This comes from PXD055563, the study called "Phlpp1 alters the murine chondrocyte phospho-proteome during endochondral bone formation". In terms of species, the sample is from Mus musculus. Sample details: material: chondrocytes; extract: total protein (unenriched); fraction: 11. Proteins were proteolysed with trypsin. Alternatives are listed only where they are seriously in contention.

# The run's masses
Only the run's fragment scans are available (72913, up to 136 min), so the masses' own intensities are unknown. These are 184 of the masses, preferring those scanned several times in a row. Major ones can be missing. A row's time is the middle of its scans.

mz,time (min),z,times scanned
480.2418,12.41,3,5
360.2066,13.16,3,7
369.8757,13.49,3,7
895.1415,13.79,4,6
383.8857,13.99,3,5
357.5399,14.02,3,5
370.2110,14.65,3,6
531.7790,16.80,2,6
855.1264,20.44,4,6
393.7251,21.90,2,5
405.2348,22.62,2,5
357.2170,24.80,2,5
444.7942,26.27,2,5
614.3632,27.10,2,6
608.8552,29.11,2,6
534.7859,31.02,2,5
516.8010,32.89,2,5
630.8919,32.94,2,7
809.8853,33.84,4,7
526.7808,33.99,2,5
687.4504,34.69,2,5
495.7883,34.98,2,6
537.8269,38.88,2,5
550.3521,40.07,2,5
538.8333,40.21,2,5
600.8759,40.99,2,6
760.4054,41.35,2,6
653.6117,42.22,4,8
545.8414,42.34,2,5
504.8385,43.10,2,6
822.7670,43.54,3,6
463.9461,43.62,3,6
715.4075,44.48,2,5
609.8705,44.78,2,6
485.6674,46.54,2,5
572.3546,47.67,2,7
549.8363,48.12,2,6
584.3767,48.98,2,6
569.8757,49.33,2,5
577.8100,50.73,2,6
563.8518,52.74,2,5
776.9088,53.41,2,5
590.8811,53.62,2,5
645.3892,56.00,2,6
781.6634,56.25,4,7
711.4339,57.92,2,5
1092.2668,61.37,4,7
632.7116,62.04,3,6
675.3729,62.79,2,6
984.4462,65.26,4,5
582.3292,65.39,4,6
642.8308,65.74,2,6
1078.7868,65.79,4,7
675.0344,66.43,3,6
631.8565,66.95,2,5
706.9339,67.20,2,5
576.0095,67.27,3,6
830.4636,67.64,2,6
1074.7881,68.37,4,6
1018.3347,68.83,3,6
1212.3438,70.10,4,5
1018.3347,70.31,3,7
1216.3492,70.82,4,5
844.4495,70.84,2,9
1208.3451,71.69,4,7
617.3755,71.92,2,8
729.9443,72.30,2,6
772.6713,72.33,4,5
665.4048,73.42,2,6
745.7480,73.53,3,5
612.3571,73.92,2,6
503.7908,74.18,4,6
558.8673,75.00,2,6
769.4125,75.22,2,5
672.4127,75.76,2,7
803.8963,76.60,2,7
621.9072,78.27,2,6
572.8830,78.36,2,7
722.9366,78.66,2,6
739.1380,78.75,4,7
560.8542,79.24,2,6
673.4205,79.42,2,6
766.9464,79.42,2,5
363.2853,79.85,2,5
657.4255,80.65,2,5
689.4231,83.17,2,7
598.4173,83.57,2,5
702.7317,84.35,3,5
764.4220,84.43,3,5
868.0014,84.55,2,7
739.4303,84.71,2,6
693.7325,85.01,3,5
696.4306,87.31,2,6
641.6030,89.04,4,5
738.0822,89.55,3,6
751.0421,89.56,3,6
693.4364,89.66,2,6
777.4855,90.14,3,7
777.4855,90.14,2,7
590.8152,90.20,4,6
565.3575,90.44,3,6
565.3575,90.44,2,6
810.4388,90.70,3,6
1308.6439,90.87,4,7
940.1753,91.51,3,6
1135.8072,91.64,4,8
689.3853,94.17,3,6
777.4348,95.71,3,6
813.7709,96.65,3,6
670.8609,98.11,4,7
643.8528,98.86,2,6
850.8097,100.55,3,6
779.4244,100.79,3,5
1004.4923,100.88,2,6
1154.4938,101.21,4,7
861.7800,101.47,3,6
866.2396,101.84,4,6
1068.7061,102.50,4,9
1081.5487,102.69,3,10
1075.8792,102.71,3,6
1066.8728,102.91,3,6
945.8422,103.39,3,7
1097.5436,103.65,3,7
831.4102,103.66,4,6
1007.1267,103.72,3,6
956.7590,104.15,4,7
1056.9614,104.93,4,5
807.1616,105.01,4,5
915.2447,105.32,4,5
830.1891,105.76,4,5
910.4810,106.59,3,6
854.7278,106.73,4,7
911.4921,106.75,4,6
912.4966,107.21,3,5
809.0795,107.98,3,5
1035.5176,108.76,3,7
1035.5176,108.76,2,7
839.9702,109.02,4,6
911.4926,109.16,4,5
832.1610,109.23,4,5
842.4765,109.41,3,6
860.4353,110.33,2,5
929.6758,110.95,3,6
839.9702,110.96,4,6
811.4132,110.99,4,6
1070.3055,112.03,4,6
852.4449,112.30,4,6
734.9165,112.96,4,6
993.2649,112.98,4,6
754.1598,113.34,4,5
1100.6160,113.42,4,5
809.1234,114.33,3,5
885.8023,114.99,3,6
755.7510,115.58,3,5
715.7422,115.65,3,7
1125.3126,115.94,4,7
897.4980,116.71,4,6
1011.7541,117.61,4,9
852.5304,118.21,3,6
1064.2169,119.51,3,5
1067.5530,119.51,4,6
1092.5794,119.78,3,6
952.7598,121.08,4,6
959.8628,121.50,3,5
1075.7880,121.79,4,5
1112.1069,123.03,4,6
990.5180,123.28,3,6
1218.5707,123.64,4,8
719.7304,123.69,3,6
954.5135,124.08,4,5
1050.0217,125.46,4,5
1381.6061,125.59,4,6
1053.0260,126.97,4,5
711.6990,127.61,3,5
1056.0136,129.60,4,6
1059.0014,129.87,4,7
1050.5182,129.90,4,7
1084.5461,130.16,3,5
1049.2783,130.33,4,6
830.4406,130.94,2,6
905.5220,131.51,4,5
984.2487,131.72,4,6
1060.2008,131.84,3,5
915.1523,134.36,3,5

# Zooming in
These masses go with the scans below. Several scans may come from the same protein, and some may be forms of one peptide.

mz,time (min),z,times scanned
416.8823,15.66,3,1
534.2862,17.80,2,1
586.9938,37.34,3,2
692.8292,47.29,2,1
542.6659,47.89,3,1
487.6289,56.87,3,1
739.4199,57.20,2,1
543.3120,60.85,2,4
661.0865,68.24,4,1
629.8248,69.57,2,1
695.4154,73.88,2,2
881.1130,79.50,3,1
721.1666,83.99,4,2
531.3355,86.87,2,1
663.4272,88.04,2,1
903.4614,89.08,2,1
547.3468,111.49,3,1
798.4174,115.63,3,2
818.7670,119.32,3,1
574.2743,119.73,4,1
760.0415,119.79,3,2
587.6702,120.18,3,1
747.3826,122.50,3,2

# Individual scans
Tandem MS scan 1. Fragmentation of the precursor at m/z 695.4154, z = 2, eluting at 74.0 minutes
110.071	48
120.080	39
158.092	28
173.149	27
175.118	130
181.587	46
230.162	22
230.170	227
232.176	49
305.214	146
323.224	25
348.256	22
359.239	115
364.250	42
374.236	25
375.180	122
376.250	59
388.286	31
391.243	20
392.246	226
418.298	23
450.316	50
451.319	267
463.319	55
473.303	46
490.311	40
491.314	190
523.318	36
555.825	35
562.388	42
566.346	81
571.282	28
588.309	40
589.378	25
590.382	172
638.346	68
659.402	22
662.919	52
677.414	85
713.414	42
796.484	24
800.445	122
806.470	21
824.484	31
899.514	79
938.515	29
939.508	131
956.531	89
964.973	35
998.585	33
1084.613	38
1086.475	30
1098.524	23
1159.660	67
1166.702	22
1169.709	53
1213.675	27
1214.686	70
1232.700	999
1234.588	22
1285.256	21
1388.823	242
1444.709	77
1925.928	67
Best candidate: [TMTpro]-SVVSFDK[TMTpro] [near certain]
Peak annotations: 451.32 y1, 566.35 y2, 713.41 y3, 800.45 y4, 899.51 y5, 998.59 y6, 392.25 b1, 491.31 b2, 590.38 b3, 677.41 b4, 824.48 b5, 939.51 b6, 473.30 b2-H2O, 659.40 b4-H2O, 806.47 b5-H2O, 364.25 a1, 463.32 a2, 562.39 a3, 796.48 a5, 120.08 Imm-F, 305.21 tag ion

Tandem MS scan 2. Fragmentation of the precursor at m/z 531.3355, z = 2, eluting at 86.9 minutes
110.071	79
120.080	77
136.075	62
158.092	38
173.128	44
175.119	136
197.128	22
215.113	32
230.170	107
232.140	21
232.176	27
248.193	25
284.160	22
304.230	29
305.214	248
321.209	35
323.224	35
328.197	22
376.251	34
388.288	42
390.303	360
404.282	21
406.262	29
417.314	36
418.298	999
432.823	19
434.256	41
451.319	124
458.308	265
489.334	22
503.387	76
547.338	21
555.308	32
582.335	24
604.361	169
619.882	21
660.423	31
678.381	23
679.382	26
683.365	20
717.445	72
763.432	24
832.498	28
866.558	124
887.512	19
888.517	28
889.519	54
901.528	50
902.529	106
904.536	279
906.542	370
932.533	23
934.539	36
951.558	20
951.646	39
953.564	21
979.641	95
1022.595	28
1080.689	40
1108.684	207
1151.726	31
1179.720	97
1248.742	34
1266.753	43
Best candidate: [TMTpro]-ALDLLGR [very likely] / [TMTpro]-AIDLLGR [long shot]
The I/L forms fit the peaks equally well.
Peak annotations for the first candidate: 175.12 y1, 232.14 y2, 458.31 y4, 376.25 b1, 489.33 b2, 604.36 b3, 717.45 b4, 158.09 y1-NH3, 215.11 y2-NH3, 328.20 y3-NH3, 305.21 tag ion

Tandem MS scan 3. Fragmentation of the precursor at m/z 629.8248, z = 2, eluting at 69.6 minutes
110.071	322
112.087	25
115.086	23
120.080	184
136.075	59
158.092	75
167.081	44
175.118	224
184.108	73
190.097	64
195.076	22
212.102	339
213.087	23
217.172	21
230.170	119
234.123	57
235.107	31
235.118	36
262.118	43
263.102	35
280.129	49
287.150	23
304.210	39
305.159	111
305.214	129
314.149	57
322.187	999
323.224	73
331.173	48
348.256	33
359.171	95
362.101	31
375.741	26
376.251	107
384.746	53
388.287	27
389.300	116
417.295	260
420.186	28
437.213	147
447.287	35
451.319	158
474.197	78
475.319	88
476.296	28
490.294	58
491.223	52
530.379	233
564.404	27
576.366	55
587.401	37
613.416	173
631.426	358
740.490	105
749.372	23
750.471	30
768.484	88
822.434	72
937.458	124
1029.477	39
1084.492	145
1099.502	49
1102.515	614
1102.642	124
Best candidate: [TMTpro]-AVTMDDFR [near certain]
Peak annotations: 175.12 y1, 322.19 y2, 437.21 y3, 376.25 b1, 475.32 b2, 576.37 b3, 822.43 b5, 937.46 b6, 158.09 y1-NH3, 305.16 y2-NH3, 420.19 y3-NH3, 348.26 a1, 362.10 MDD internal, 112.09 Imm-R-NH3, 120.08 Imm-F, 305.21 tag ion

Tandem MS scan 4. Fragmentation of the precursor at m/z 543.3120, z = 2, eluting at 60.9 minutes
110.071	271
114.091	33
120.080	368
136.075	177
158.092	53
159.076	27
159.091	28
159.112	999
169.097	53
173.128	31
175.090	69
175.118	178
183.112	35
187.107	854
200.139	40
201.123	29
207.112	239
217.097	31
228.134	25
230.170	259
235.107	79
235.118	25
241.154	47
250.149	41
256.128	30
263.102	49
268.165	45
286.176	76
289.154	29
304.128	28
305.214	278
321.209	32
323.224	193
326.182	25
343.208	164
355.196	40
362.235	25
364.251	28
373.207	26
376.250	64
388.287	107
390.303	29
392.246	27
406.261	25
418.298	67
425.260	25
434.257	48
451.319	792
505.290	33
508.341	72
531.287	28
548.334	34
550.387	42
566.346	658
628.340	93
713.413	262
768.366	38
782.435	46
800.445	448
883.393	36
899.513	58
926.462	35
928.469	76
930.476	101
Against scan 1, the neutral mass is about 304.21 Da lighter. Shared peaks include scan 1's y1, y2, y3, y4 and y5. Moved by the same mass: that scan's b2 to 187.11, b3 to 286.18, b4 to 373.21.
Best candidate: SVVSFDK[TMTpro] [near certain]
Peak annotations: 451.32 y1, 566.35 y2, 713.41 y3, 800.45 y4, 899.51 y5, 187.11 b2, 286.18 b3, 373.21 b4, 548.33 y2-H2O, 782.44 y4-H2O, 169.10 b2-H2O, 268.17 b3-H2O, 355.20 b4-H2O, 159.11 a2, 207.11 SF-CO internal, 217.10 SF-H2O internal, 235.11 SF internal, 263.10 FD internal, 120.08 Imm-F, 305.21 tag ion

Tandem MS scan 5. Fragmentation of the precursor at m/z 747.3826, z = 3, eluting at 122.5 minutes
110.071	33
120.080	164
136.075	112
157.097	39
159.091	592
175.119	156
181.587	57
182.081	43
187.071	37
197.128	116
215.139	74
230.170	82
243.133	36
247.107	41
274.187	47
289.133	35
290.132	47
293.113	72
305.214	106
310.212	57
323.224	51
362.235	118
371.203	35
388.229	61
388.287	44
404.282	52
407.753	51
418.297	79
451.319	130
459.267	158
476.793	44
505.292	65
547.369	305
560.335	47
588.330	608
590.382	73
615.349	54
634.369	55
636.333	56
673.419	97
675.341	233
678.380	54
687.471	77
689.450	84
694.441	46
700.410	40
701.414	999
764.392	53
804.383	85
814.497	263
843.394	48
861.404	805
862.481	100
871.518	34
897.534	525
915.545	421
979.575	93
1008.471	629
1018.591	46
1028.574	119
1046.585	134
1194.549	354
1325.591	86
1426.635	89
Best candidate: [TMTpro]-GPELLTMWFGESEANVR [near certain]
Peak annotations: 175.12 y1, 274.19 y2, 388.23 y3, 459.27 y4, 675.34 y6, 804.38 y7, 861.40 y8, 1008.47 y9, 1194.55 y10, 1325.59 y11, 1426.64 y12, 362.24 b1, 588.33 b3, 701.41 b4, 814.50 b5, 915.55 b6, 1046.59 b7, 371.20 y3-NH3, 843.39 y8-H2O, 897.53 b6-H2O, 1028.57 b7-H2O, 560.34 a3, 673.42 a4, 1018.59 a7, 187.07 GE internal, 197.13 LT-H2O internal, 215.14 LT internal, 243.13 EL internal, 120.08 Imm-F, 159.09 Imm-W, 305.21 tag ion

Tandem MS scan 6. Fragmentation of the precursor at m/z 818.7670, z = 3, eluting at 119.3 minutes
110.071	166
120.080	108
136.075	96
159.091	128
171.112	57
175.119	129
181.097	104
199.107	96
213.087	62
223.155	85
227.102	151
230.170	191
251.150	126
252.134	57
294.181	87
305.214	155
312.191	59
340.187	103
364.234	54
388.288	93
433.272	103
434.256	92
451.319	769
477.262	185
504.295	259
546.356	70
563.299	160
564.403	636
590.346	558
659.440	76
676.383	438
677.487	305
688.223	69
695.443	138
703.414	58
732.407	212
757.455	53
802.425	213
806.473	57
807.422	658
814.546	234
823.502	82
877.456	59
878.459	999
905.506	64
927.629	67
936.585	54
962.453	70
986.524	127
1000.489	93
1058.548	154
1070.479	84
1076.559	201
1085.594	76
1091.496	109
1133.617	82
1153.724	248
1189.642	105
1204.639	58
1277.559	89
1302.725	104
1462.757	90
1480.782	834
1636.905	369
Best candidate: [TMTpro]-GDLPDC[Carbamidomethyl]EADQLLQMIK[TMTpro] [near certain]
Peak annotations: 451.32 y1, 564.40 y2, 695.44 y3, 823.50 y4, 936.59 y5, 477.26 b2, 590.35 b3, 802.43 b5, 962.45 b6, 1091.50 b7, 1277.56 b9, 806.47 y4-NH3, 688.22 PDC[Carbamidomethyl]EAD internal, 305.21 tag ion
Likely interfering peptide: [TMTpro]-EELMAPTLLPELHLLK[TMTpro] (3+), giving 563.30 b2, 676.38 b3, 677.49 y3, 807.42 b4, 814.55 y4, 878.46 b5, 927.63 y5, 1076.56 b7, 1153.72 y7, 1189.64 b8, 1302.73 b9

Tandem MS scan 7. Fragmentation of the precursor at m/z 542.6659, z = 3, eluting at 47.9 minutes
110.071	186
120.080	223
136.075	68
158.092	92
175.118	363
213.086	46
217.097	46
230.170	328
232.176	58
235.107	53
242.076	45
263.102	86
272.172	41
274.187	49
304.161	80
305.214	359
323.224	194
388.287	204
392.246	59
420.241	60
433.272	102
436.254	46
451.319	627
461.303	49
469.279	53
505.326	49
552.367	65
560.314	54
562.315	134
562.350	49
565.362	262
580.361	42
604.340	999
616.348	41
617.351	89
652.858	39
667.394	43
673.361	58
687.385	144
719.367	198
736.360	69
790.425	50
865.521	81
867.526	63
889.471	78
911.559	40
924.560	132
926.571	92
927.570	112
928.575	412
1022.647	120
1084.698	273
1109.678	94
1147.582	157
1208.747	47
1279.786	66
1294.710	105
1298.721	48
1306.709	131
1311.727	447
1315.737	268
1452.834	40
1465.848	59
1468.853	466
Best candidate: [TMTpro]-K[TMTpro]GLN[Deamidated]SVATAR [near certain]
Peak annotations: 175.12 y1, 604.34 y6, 719.37 y7, 889.47 y9, 1022.65 b4, 1109.68 b5, 1208.75 b6, 1279.79 b7, 158.09 y1-NH3, 305.21 tag ion

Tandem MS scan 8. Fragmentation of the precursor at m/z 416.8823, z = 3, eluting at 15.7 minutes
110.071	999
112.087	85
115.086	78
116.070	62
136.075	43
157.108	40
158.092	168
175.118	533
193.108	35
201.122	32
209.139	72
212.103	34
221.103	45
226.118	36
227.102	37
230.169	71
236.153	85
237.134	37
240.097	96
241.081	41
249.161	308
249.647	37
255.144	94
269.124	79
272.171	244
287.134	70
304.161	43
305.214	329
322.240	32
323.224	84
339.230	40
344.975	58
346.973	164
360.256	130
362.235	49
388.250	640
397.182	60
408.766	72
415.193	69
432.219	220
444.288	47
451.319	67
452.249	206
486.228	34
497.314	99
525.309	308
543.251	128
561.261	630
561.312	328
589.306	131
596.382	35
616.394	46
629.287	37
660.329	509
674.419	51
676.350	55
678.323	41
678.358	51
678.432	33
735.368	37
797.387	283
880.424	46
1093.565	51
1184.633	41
Best candidate: [TMTpro]-M[Oxidation]HVEQER [near certain]
Peak annotations: 175.12 y1, 304.16 y2, 432.22 y3, 561.26 y4, 660.33 y5, 797.39 y6, 452.25 b1, 589.31 b2, 157.11 y1-H2O, 158.09 y1-NH3, 287.13 y2-NH3, 415.19 y3-NH3, 543.25 y4-H2O, 525.31 b2-CH4SO, 561.31 a2, 209.14 HV-CO internal, 237.13 HV internal, 110.07 Imm-H, 112.09 Imm-R-NH3, 305.21 tag ion

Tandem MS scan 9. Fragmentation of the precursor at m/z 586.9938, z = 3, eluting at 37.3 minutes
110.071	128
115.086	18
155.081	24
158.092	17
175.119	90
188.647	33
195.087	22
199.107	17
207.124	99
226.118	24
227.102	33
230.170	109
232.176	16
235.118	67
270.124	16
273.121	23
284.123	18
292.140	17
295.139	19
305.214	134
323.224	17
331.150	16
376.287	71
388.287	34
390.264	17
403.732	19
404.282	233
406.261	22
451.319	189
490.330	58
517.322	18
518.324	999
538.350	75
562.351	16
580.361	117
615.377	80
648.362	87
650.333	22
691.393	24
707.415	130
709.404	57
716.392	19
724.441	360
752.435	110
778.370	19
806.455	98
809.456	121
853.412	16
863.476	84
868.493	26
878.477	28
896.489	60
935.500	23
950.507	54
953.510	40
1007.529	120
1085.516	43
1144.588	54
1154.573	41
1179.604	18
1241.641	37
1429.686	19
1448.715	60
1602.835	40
Best candidate: [TMTpro]-VNPHGSGPEEK[TMTpro] [near certain]
Peak annotations: 451.32 y1, 580.36 y2, 709.40 y3, 806.46 y4, 403.73 y4++, 863.48 y5, 950.51 y6, 1007.53 y7, 1144.59 y8, 1241.64 y9, 404.28 b1, 518.32 b2, 615.38 b3, 752.44 b4, 809.46 b5, 896.49 b6, 953.51 b7, 1179.60 b9, 562.35 y2-H2O, 691.39 y3-H2O, 878.48 b6-H2O, 935.50 b7-H2O, 376.29 a1, 490.33 a2, 724.44 a4, 868.49 a6, 155.08 GP internal, 195.09 HG internal, 199.11 PE-CO internal, 207.12 PH-CO internal, 227.10 PE internal, 235.12 PH internal, 284.12 GPE internal, 292.14 PHG internal, 110.07 Imm-H, 305.21 tag ion

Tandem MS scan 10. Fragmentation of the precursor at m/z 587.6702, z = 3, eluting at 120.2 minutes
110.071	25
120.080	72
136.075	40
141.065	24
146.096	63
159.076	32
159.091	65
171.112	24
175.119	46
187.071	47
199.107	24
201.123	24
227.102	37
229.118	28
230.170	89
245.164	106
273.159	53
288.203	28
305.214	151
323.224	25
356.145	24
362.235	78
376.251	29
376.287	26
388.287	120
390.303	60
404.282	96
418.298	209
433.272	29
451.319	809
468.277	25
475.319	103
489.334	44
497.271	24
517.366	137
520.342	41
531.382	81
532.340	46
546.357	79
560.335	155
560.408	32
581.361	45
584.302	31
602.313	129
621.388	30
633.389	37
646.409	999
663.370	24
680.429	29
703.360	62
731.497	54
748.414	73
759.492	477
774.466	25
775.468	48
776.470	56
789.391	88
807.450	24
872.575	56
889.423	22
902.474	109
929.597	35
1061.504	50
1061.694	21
Best candidate: [TMTpro]-ILDILGETC[Trioxidation]K[TMTpro] [very likely]
Peak annotations: 451.32 y1, 602.31 y2, 703.36 y3, 889.42 y5, 418.30 b1, 531.38 b2, 646.41 b3, 759.49 b4, 872.58 b5, 929.60 b6, 584.30 y2-H2O, 390.30 a1, 731.50 a4, 159.08 GE-CO internal, 171.11 LG internal, 187.07 GE internal, 201.12 LD-CO internal, 229.12 LD internal, 305.21 tag ion

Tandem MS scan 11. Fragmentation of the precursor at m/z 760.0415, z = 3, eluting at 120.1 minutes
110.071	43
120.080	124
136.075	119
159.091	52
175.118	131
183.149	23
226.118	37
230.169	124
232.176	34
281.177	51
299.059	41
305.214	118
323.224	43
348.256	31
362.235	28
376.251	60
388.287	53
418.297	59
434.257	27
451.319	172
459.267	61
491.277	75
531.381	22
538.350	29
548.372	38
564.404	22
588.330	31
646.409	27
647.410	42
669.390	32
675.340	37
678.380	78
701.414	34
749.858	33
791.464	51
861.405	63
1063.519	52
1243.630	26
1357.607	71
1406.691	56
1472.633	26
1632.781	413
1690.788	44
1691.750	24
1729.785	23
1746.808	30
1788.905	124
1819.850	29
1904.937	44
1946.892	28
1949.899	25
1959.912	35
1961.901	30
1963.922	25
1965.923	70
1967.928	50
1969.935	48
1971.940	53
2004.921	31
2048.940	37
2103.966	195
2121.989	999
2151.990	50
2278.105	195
Best candidate: [TMTpro]-GPELLTM[Oxidation]WFGESEANVR with a sodium ion in place of a proton (+21.982 Da) (unlocalised) [toss-up]
Peak annotations: 175.12 y1, 459.27 y4, 675.34 y6, 362.24 b1, 588.33 b3, 701.41 b4, 1690.79 b12, 1819.85 b13, 2004.92 b15, 2278.11 parent, 120.08 Imm-F, 159.09 Imm-W, 305.21 tag ion

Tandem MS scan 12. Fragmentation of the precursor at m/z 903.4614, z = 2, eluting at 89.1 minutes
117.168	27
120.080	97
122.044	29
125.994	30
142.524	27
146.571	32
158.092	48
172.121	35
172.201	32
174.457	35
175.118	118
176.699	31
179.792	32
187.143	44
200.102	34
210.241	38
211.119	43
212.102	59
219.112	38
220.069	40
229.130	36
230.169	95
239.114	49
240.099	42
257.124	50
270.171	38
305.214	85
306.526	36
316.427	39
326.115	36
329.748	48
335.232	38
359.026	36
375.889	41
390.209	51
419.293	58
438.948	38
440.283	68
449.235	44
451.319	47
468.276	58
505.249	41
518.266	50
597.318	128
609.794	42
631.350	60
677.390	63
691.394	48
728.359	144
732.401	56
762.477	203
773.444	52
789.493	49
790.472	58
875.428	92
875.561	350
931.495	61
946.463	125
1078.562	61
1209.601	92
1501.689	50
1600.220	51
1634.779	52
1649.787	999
Best candidate: [TMTpro]-YEMFAQTLQQSR [near certain]
Peak annotations: 175.12 y1, 390.21 y3, 518.27 y4, 631.35 y5, 732.40 y6, 931.50 y8, 1078.56 y9, 1209.60 y10, 468.28 b1, 597.32 b2, 728.36 b3, 875.43 b4, 946.46 b5, 158.09 y1-NH3, 440.28 a1, 120.08 Imm-F, 305.21 tag ion

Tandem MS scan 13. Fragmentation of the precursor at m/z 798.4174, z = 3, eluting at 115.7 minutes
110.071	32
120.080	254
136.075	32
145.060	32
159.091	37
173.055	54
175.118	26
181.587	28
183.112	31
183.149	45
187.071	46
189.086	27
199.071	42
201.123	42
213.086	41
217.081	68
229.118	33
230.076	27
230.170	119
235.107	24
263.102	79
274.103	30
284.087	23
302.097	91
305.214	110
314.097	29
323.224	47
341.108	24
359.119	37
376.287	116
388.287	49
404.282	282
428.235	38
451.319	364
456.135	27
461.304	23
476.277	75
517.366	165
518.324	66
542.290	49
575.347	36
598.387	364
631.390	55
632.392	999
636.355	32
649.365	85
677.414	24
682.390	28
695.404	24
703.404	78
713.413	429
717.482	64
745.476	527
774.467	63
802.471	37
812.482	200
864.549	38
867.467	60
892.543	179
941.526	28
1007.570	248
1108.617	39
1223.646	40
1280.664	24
Best candidate: [TMTpro]-VIDIFDTDGN[Deamidated]GEVDFK[TMTpro] [very likely]
Peak annotations: 451.32 y1, 598.39 y2, 713.41 y3, 812.48 y4, 941.53 y5, 404.28 b1, 517.37 b2, 632.39 b3, 745.48 b4, 892.54 b5, 1007.57 b6, 1108.62 b7, 1223.65 b8, 1280.66 b9, 695.40 y3-H2O, 376.29 a1, 717.48 a4, 864.55 a5, 145.06 DG-CO internal, 173.06 DG internal, 187.07 GE internal, 189.09 DT-CO internal, 199.07 DT-H2O internal, 201.12 ID-CO internal, 217.08 DT internal, 229.12 ID internal, 230.08 GN[Deamidated]G internal, 235.11 FD-CO internal, 263.10 FD internal, 274.10 TDG internal, 284.09 N[Deamidated]GE-H2O internal, 302.10 N[Deamidated]GE internal, 359.12 GN[Deamidated]GE internal, 120.08 Imm-F, 305.21 tag ion

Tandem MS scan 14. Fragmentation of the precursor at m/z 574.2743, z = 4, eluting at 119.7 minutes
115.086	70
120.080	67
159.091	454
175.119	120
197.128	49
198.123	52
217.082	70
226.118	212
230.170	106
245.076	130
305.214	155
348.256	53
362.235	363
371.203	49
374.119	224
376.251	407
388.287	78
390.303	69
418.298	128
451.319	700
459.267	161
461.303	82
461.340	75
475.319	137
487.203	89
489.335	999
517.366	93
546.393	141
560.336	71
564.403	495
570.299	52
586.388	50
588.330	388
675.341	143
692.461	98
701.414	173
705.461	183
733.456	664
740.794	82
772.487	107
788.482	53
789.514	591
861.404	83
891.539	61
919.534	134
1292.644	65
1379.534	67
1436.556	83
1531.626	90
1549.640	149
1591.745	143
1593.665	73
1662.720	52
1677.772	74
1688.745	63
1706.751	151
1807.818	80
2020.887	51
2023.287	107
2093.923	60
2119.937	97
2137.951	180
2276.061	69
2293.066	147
Compared with scan 5, the neutral mass is about 53.94 Da heavier. Shared peaks include that scan's b1, b3, b4, y1, y4 and y6. Moved by the same mass: scan 5's y11 to 1379.53.
Best candidate: [TMTpro]-GPELLTM[Oxidation]WFGESEANVR with a calcium ion in place of two protons (+37.947 Da); the site is not settled [likely] / [TMTpro]-GPELLTMW[Oxidation]FGESEANVR, carrying a calcium ion in place of two protons (+37.947 Da) at an undetermined site [long shot]
Localization is not certain.
Peak annotations for the first candidate: 175.12 y1, 459.27 y4, 675.34 y6, 1379.53 y11, 740.79 y12++, 1593.67 y13, 362.24 b1, 588.33 b3, 701.41 b4, 2020.89 b15, 371.20 y3-NH3, 570.30 y5-H2O, 1688.75 b12-H2O, 560.34 a3, 120.08 Imm-F, 159.09 Imm-W, 305.21 tag ion

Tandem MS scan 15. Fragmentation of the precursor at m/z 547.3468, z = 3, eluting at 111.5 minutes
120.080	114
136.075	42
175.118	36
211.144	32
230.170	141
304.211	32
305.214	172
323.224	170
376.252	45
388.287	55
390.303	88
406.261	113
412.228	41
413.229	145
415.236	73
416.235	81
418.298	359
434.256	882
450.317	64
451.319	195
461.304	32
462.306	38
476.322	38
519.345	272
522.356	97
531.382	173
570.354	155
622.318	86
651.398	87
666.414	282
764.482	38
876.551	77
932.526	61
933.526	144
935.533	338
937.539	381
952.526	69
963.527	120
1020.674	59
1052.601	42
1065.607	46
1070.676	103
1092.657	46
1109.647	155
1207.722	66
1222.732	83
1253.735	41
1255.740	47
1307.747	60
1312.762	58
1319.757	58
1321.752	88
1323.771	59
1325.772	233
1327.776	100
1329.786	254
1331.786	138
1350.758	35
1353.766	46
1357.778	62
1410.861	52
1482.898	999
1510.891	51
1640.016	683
Best candidate: [TMTpro]-IIPLLTDPK[TMTpro] with a sodium ion in place of a proton (+21.982 Da) (unlocalised) [long shot] / [TMTpro]-ILQITGSTAK[TMTpro] [long shot]
Another sequence also explains some of the peaks.
Peak annotations for the first candidate: 451.32 y1, 1109.65 y7, 1222.73 y8, 418.30 b1, 531.38 b2, 1092.66 b7, 390.30 a1, 1640.02 parent, 305.21 tag ion

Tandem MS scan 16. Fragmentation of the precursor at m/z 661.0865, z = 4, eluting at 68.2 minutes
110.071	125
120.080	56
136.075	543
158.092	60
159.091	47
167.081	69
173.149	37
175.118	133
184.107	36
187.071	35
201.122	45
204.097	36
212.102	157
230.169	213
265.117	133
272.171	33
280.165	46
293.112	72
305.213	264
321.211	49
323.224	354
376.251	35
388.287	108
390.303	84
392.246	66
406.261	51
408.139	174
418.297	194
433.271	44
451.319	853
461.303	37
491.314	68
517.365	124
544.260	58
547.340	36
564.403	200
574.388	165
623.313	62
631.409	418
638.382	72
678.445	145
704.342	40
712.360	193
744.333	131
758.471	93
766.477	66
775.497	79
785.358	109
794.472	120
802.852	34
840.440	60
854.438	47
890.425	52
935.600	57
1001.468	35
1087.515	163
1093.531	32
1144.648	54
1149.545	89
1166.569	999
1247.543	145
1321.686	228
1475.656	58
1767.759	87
Best candidate: [TMTpro]-YEDIC[Carbamidomethyl]PSTHNMDVPNIK[TMTpro] [near certain]
Peak annotations: 451.32 y1, 564.40 y2, 678.45 y3, 775.50 y4, 1767.76 b12, 758.47 y4-NH3, 110.07 Imm-H, 136.08 Imm-Y, 305.21 tag ion

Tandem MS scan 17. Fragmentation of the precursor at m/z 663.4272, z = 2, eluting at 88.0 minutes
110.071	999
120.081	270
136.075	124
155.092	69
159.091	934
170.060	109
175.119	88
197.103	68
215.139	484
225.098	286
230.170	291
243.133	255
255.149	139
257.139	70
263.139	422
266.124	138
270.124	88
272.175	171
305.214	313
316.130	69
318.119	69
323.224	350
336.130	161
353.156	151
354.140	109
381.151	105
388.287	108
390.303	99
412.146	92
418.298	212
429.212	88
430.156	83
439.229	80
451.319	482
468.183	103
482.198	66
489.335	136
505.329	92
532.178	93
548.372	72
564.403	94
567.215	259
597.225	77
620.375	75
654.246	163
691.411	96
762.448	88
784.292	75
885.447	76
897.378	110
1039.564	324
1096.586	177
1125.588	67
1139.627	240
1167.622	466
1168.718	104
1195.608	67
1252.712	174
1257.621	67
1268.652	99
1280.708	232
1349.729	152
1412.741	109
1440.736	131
Best candidate: [TMTpro]-IAMAALK[TMTpro] [very likely]
Peak annotations: 451.32 y1, 564.40 y2, 418.30 b1, 489.34 b2, 620.38 b3, 691.41 b4, 762.45 b5, 390.30 a1, 305.21 tag ion

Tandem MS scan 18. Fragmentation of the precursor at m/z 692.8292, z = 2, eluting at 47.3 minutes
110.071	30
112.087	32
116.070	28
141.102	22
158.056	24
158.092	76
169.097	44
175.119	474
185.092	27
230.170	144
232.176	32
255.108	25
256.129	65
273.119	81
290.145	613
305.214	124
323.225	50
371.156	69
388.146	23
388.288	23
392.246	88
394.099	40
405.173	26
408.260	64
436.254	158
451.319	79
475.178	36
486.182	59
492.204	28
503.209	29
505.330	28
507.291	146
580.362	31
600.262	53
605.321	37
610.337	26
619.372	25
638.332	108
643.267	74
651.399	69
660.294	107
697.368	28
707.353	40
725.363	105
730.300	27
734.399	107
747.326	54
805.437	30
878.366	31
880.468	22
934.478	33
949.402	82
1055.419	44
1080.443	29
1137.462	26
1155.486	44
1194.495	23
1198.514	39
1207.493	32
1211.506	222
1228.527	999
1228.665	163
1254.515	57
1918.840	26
Best candidate: [TMTpro]-MAMSPASDDR [near certain]
Peak annotations: 175.12 y1, 290.15 y2, 405.17 y3, 492.20 y4, 660.29 y6, 747.33 y7, 878.37 y8, 949.40 y9, 436.25 b1, 507.29 b2, 638.33 b3, 725.36 b4, 158.09 y1-NH3, 273.12 y2-NH3, 388.15 y3-NH3, 475.18 y4-NH3, 643.27 y6-NH3, 730.30 y7-NH3, 707.35 b4-H2O, 408.26 a1, 610.34 a3, 697.37 a4, 141.10 PA-CO internal, 169.10 PA internal, 185.09 SP internal, 256.13 SPA internal, 371.16 PASD internal, 486.18 PASDD internal, 112.09 Imm-R-NH3, 305.21 tag ion

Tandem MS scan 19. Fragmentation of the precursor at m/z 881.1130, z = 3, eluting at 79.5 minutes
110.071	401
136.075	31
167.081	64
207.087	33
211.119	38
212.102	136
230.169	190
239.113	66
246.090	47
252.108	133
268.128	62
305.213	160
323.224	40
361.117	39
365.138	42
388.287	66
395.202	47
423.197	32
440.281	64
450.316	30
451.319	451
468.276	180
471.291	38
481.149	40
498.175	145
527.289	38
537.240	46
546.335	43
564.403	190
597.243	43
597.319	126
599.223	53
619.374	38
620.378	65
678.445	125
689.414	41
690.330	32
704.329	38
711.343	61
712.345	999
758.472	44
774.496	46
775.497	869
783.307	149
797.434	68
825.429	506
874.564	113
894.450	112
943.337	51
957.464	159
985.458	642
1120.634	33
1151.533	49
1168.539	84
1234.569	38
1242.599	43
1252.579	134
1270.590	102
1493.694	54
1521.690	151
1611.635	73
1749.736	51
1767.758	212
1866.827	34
The same neutral mass as scan 16, at another charge, but 11 min later. Shared peaks include scan 16's b12, y1, y2, y3 and y4.
Best candidate: [TMTpro]-YEDIC[Carbamidomethyl]PSTHNMDVPNIK[TMTpro] [near certain]
Peak annotations: 451.32 y1, 564.40 y2, 678.45 y3, 775.50 y4, 874.56 y5, 1120.63 y7, 468.28 b1, 597.32 b2, 712.35 b3, 825.43 b4, 985.46 b5, 1270.59 b8, 704.33 b9++, 1521.69 b10, 1767.76 b12, 1866.83 b13, 758.47 y4-NH3, 1151.53 b7-H2O, 1252.58 b8-H2O, 1749.74 b12-H2O, 440.28 a1, 797.43 a4, 957.46 a5, 1242.60 a8, 1493.69 a10, 211.12 TH-CO internal, 212.10 PN internal, 239.11 TH internal, 246.09 NM internal, 252.11 HN internal, 361.12 NMD internal, 423.20 PSTH internal, 498.18 HNMD internal, 537.24 PSTHN internal, 110.07 Imm-H, 136.08 Imm-Y, 305.21 tag ion

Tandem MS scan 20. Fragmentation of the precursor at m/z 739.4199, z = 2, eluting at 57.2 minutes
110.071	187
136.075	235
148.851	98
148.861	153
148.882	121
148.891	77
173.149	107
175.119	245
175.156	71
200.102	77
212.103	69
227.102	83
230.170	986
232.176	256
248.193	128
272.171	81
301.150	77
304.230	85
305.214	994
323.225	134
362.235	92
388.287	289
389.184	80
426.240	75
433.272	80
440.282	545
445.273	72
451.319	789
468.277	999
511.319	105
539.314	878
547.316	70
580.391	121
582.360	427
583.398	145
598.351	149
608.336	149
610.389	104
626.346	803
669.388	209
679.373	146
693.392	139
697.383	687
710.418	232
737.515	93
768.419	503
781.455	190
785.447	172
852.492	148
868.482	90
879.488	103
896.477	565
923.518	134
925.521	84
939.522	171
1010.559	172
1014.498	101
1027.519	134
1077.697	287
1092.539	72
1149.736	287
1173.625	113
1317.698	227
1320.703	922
Best candidate: no peptide assigned

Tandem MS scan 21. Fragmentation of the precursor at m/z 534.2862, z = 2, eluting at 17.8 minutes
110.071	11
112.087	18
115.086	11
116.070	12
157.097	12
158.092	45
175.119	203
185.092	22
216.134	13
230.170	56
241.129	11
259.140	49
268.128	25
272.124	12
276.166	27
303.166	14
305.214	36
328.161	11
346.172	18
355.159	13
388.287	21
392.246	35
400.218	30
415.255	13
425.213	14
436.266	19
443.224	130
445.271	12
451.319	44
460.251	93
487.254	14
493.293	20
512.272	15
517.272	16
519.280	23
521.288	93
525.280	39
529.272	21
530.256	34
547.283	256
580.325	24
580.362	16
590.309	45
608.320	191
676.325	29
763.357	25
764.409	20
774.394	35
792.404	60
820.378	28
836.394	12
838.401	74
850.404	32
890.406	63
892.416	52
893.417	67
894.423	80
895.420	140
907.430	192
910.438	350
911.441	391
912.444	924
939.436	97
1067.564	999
Best candidate: [TMTpro]-SESPSTR [near certain]
Peak annotations: 175.12 y1, 276.17 y2, 460.25 y4, 547.28 y5, 676.33 y6, 392.25 b1, 521.29 b2, 608.32 b3, 792.40 b5, 158.09 y1-NH3, 259.14 y2-NH3, 346.17 y3-NH3, 443.22 y4-NH3, 529.27 y5-H2O, 530.26 y5-NH3, 590.31 b3-H2O, 774.39 b5-H2O, 493.29 a2, 580.33 a3, 764.41 a5, 525.28 parent-H2O++, 1067.56 parent, 272.12 SPS internal, 112.09 Imm-R-NH3, 305.21 tag ion

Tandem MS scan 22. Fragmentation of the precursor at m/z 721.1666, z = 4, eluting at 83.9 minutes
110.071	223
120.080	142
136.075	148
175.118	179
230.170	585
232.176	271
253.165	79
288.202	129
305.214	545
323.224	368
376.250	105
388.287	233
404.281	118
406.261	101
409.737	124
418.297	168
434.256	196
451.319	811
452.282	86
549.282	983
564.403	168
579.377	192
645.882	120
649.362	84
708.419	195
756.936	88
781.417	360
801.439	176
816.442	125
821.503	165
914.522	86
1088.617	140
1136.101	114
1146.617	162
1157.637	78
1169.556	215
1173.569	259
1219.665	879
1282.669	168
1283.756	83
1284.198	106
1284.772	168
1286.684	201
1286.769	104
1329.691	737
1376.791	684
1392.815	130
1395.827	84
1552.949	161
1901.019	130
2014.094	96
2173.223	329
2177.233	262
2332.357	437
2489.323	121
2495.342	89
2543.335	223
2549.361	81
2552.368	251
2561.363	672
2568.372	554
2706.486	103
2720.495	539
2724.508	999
Best candidate: [TMTpro]-EDLRLPEGDLGK[TMTpro]EIEQK[TMTpro] [near certain]
Peak annotations: 451.32 y1, 579.38 y2, 708.42 y3, 821.50 y4, 1552.95 y8, 434.26 b1, 549.28 b2, 409.74 b4++, 1157.64 b7, 1329.69 b9, 801.44 b4-NH3, 914.52 b5-NH3, 406.26 a1, 305.21 tag ion

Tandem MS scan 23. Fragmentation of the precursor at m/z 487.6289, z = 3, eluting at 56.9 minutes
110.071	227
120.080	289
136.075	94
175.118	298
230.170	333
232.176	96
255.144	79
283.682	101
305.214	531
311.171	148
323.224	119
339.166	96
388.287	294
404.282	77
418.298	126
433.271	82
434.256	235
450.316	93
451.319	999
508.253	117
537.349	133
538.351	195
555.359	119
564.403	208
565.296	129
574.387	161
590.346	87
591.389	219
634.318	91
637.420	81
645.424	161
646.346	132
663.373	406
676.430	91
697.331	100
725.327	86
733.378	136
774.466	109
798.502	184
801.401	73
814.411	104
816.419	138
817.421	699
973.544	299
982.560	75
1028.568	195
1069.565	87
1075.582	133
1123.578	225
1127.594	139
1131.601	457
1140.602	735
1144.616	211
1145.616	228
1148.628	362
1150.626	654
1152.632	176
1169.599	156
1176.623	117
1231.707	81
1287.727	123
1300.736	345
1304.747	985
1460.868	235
Best candidate: [TMTpro]-SRDSFLK[TMTpro] [very likely]
Peak annotations: 451.32 y1, 564.40 y2, 798.50 y4, 663.37 b3, 646.35 b3-NH3, 733.38 b4-NH3, 1460.87 parent, 120.08 Imm-F, 305.21 tag ion

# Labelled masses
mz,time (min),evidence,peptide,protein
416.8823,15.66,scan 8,[TMTpro]-M[Oxidation]HVEQER,Safb
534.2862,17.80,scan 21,[TMTpro]-SESPSTR,Safb (or a close relative)
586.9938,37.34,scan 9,[TMTpro]-VNPHGSGPEEK[TMTpro],Gpc1
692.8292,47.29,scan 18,[TMTpro]-MAMSPASDDR,Gpc1
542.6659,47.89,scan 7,[TMTpro]-K[TMTpro]GLN[Deamidated]SVATAR,Ephx1
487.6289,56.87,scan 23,[TMTpro]-SRDSFLK[TMTpro],Rpl21
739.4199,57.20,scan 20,unknown,-
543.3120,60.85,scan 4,SVVSFDK[TMTpro],Safb
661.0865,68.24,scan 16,[TMTpro]-YEDIC[Carbamidomethyl]PSTHNMDVPNIK[TMTpro],Eif5a (or a close relative)
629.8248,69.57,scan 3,[TMTpro]-AVTMDDFR,Vcp
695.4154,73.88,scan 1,[TMTpro]-SVVSFDK[TMTpro],Safb
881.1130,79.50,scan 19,[TMTpro]-YEDIC[Carbamidomethyl]PSTHNMDVPNIK[TMTpro],Eif5a (or a close relative)
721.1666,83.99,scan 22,[TMTpro]-EDLRLPEGDLGK[TMTpro]EIEQK[TMTpro],Eif5a
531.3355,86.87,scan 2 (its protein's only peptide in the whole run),[TMTpro]-ALDLLGR,Rptor (or a close relative) (rests on one peptide)
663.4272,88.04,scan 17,[TMTpro]-IAMAALK[TMTpro],Dnah5
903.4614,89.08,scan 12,[TMTpro]-YEMFAQTLQQSR,Vcp
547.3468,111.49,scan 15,[TMTpro]-IIPLLTDPK[TMTpro] with a sodium ion in place of a proton (+21.982 Da) (unlocalised) (only a guess),"Ephx1, if the peptide is right"
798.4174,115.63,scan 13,[TMTpro]-VIDIFDTDGN[Deamidated]GEVDFK[TMTpro],Ppp3r1
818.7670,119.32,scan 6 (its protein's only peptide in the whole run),[TMTpro]-GDLPDC[Carbamidomethyl]EADQLLQMIK[TMTpro],Atxn3 (rests on one peptide)
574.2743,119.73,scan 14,[TMTpro]-GPELLTM[Oxidation]WFGESEANVR with a calcium ion in place of two protons (+37.947 Da) (unlocalised) (site uncertain),Vcp
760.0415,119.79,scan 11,[TMTpro]-GPELLTM[Oxidation]WFGESEANVR with a sodium ion in place of a proton (+21.982 Da) (unlocalised) (only a guess),"Vcp, if the peptide is right"
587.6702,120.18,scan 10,[TMTpro]-ILDILGETC[Trioxidation]K[TMTpro],Safb (or a close relative)
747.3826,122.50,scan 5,[TMTpro]-GPELLTMWFGESEANVR,Vcp

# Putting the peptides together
- Scans 1, 4, 8, 10 and 21: 4 peptides of Scaffold attachment factor B1 (Safb, D3YXK2). These scans cover residues 217-226, 296-302, 623-629 and 695-701 of its 937 residues. 2 of the peptides could also come from a close relative.
- Scans 3, 5, 12 and 14: 3 peptides of Transitional endoplasmic reticulum ATPase (Vcp, Q01853). These scans cover residues 446-453, 544-560 and 755-766 of its 806 residues. Scan 11 may belong here too.
- Scans 9 and 18: 2 peptides of Glypican-1 (Gpc1, Q9QZF2). These scans cover residues 347-357 and 404-413 of its 557 residues.
- Scans 16, 19 and 22: 2 peptides of Eukaryotic translation initiation factor 5A-1 (Eif5a, P63242). These scans cover residues 69-85 and 110-126 of its 154 residues. 1 of the peptides could also come from a close relative.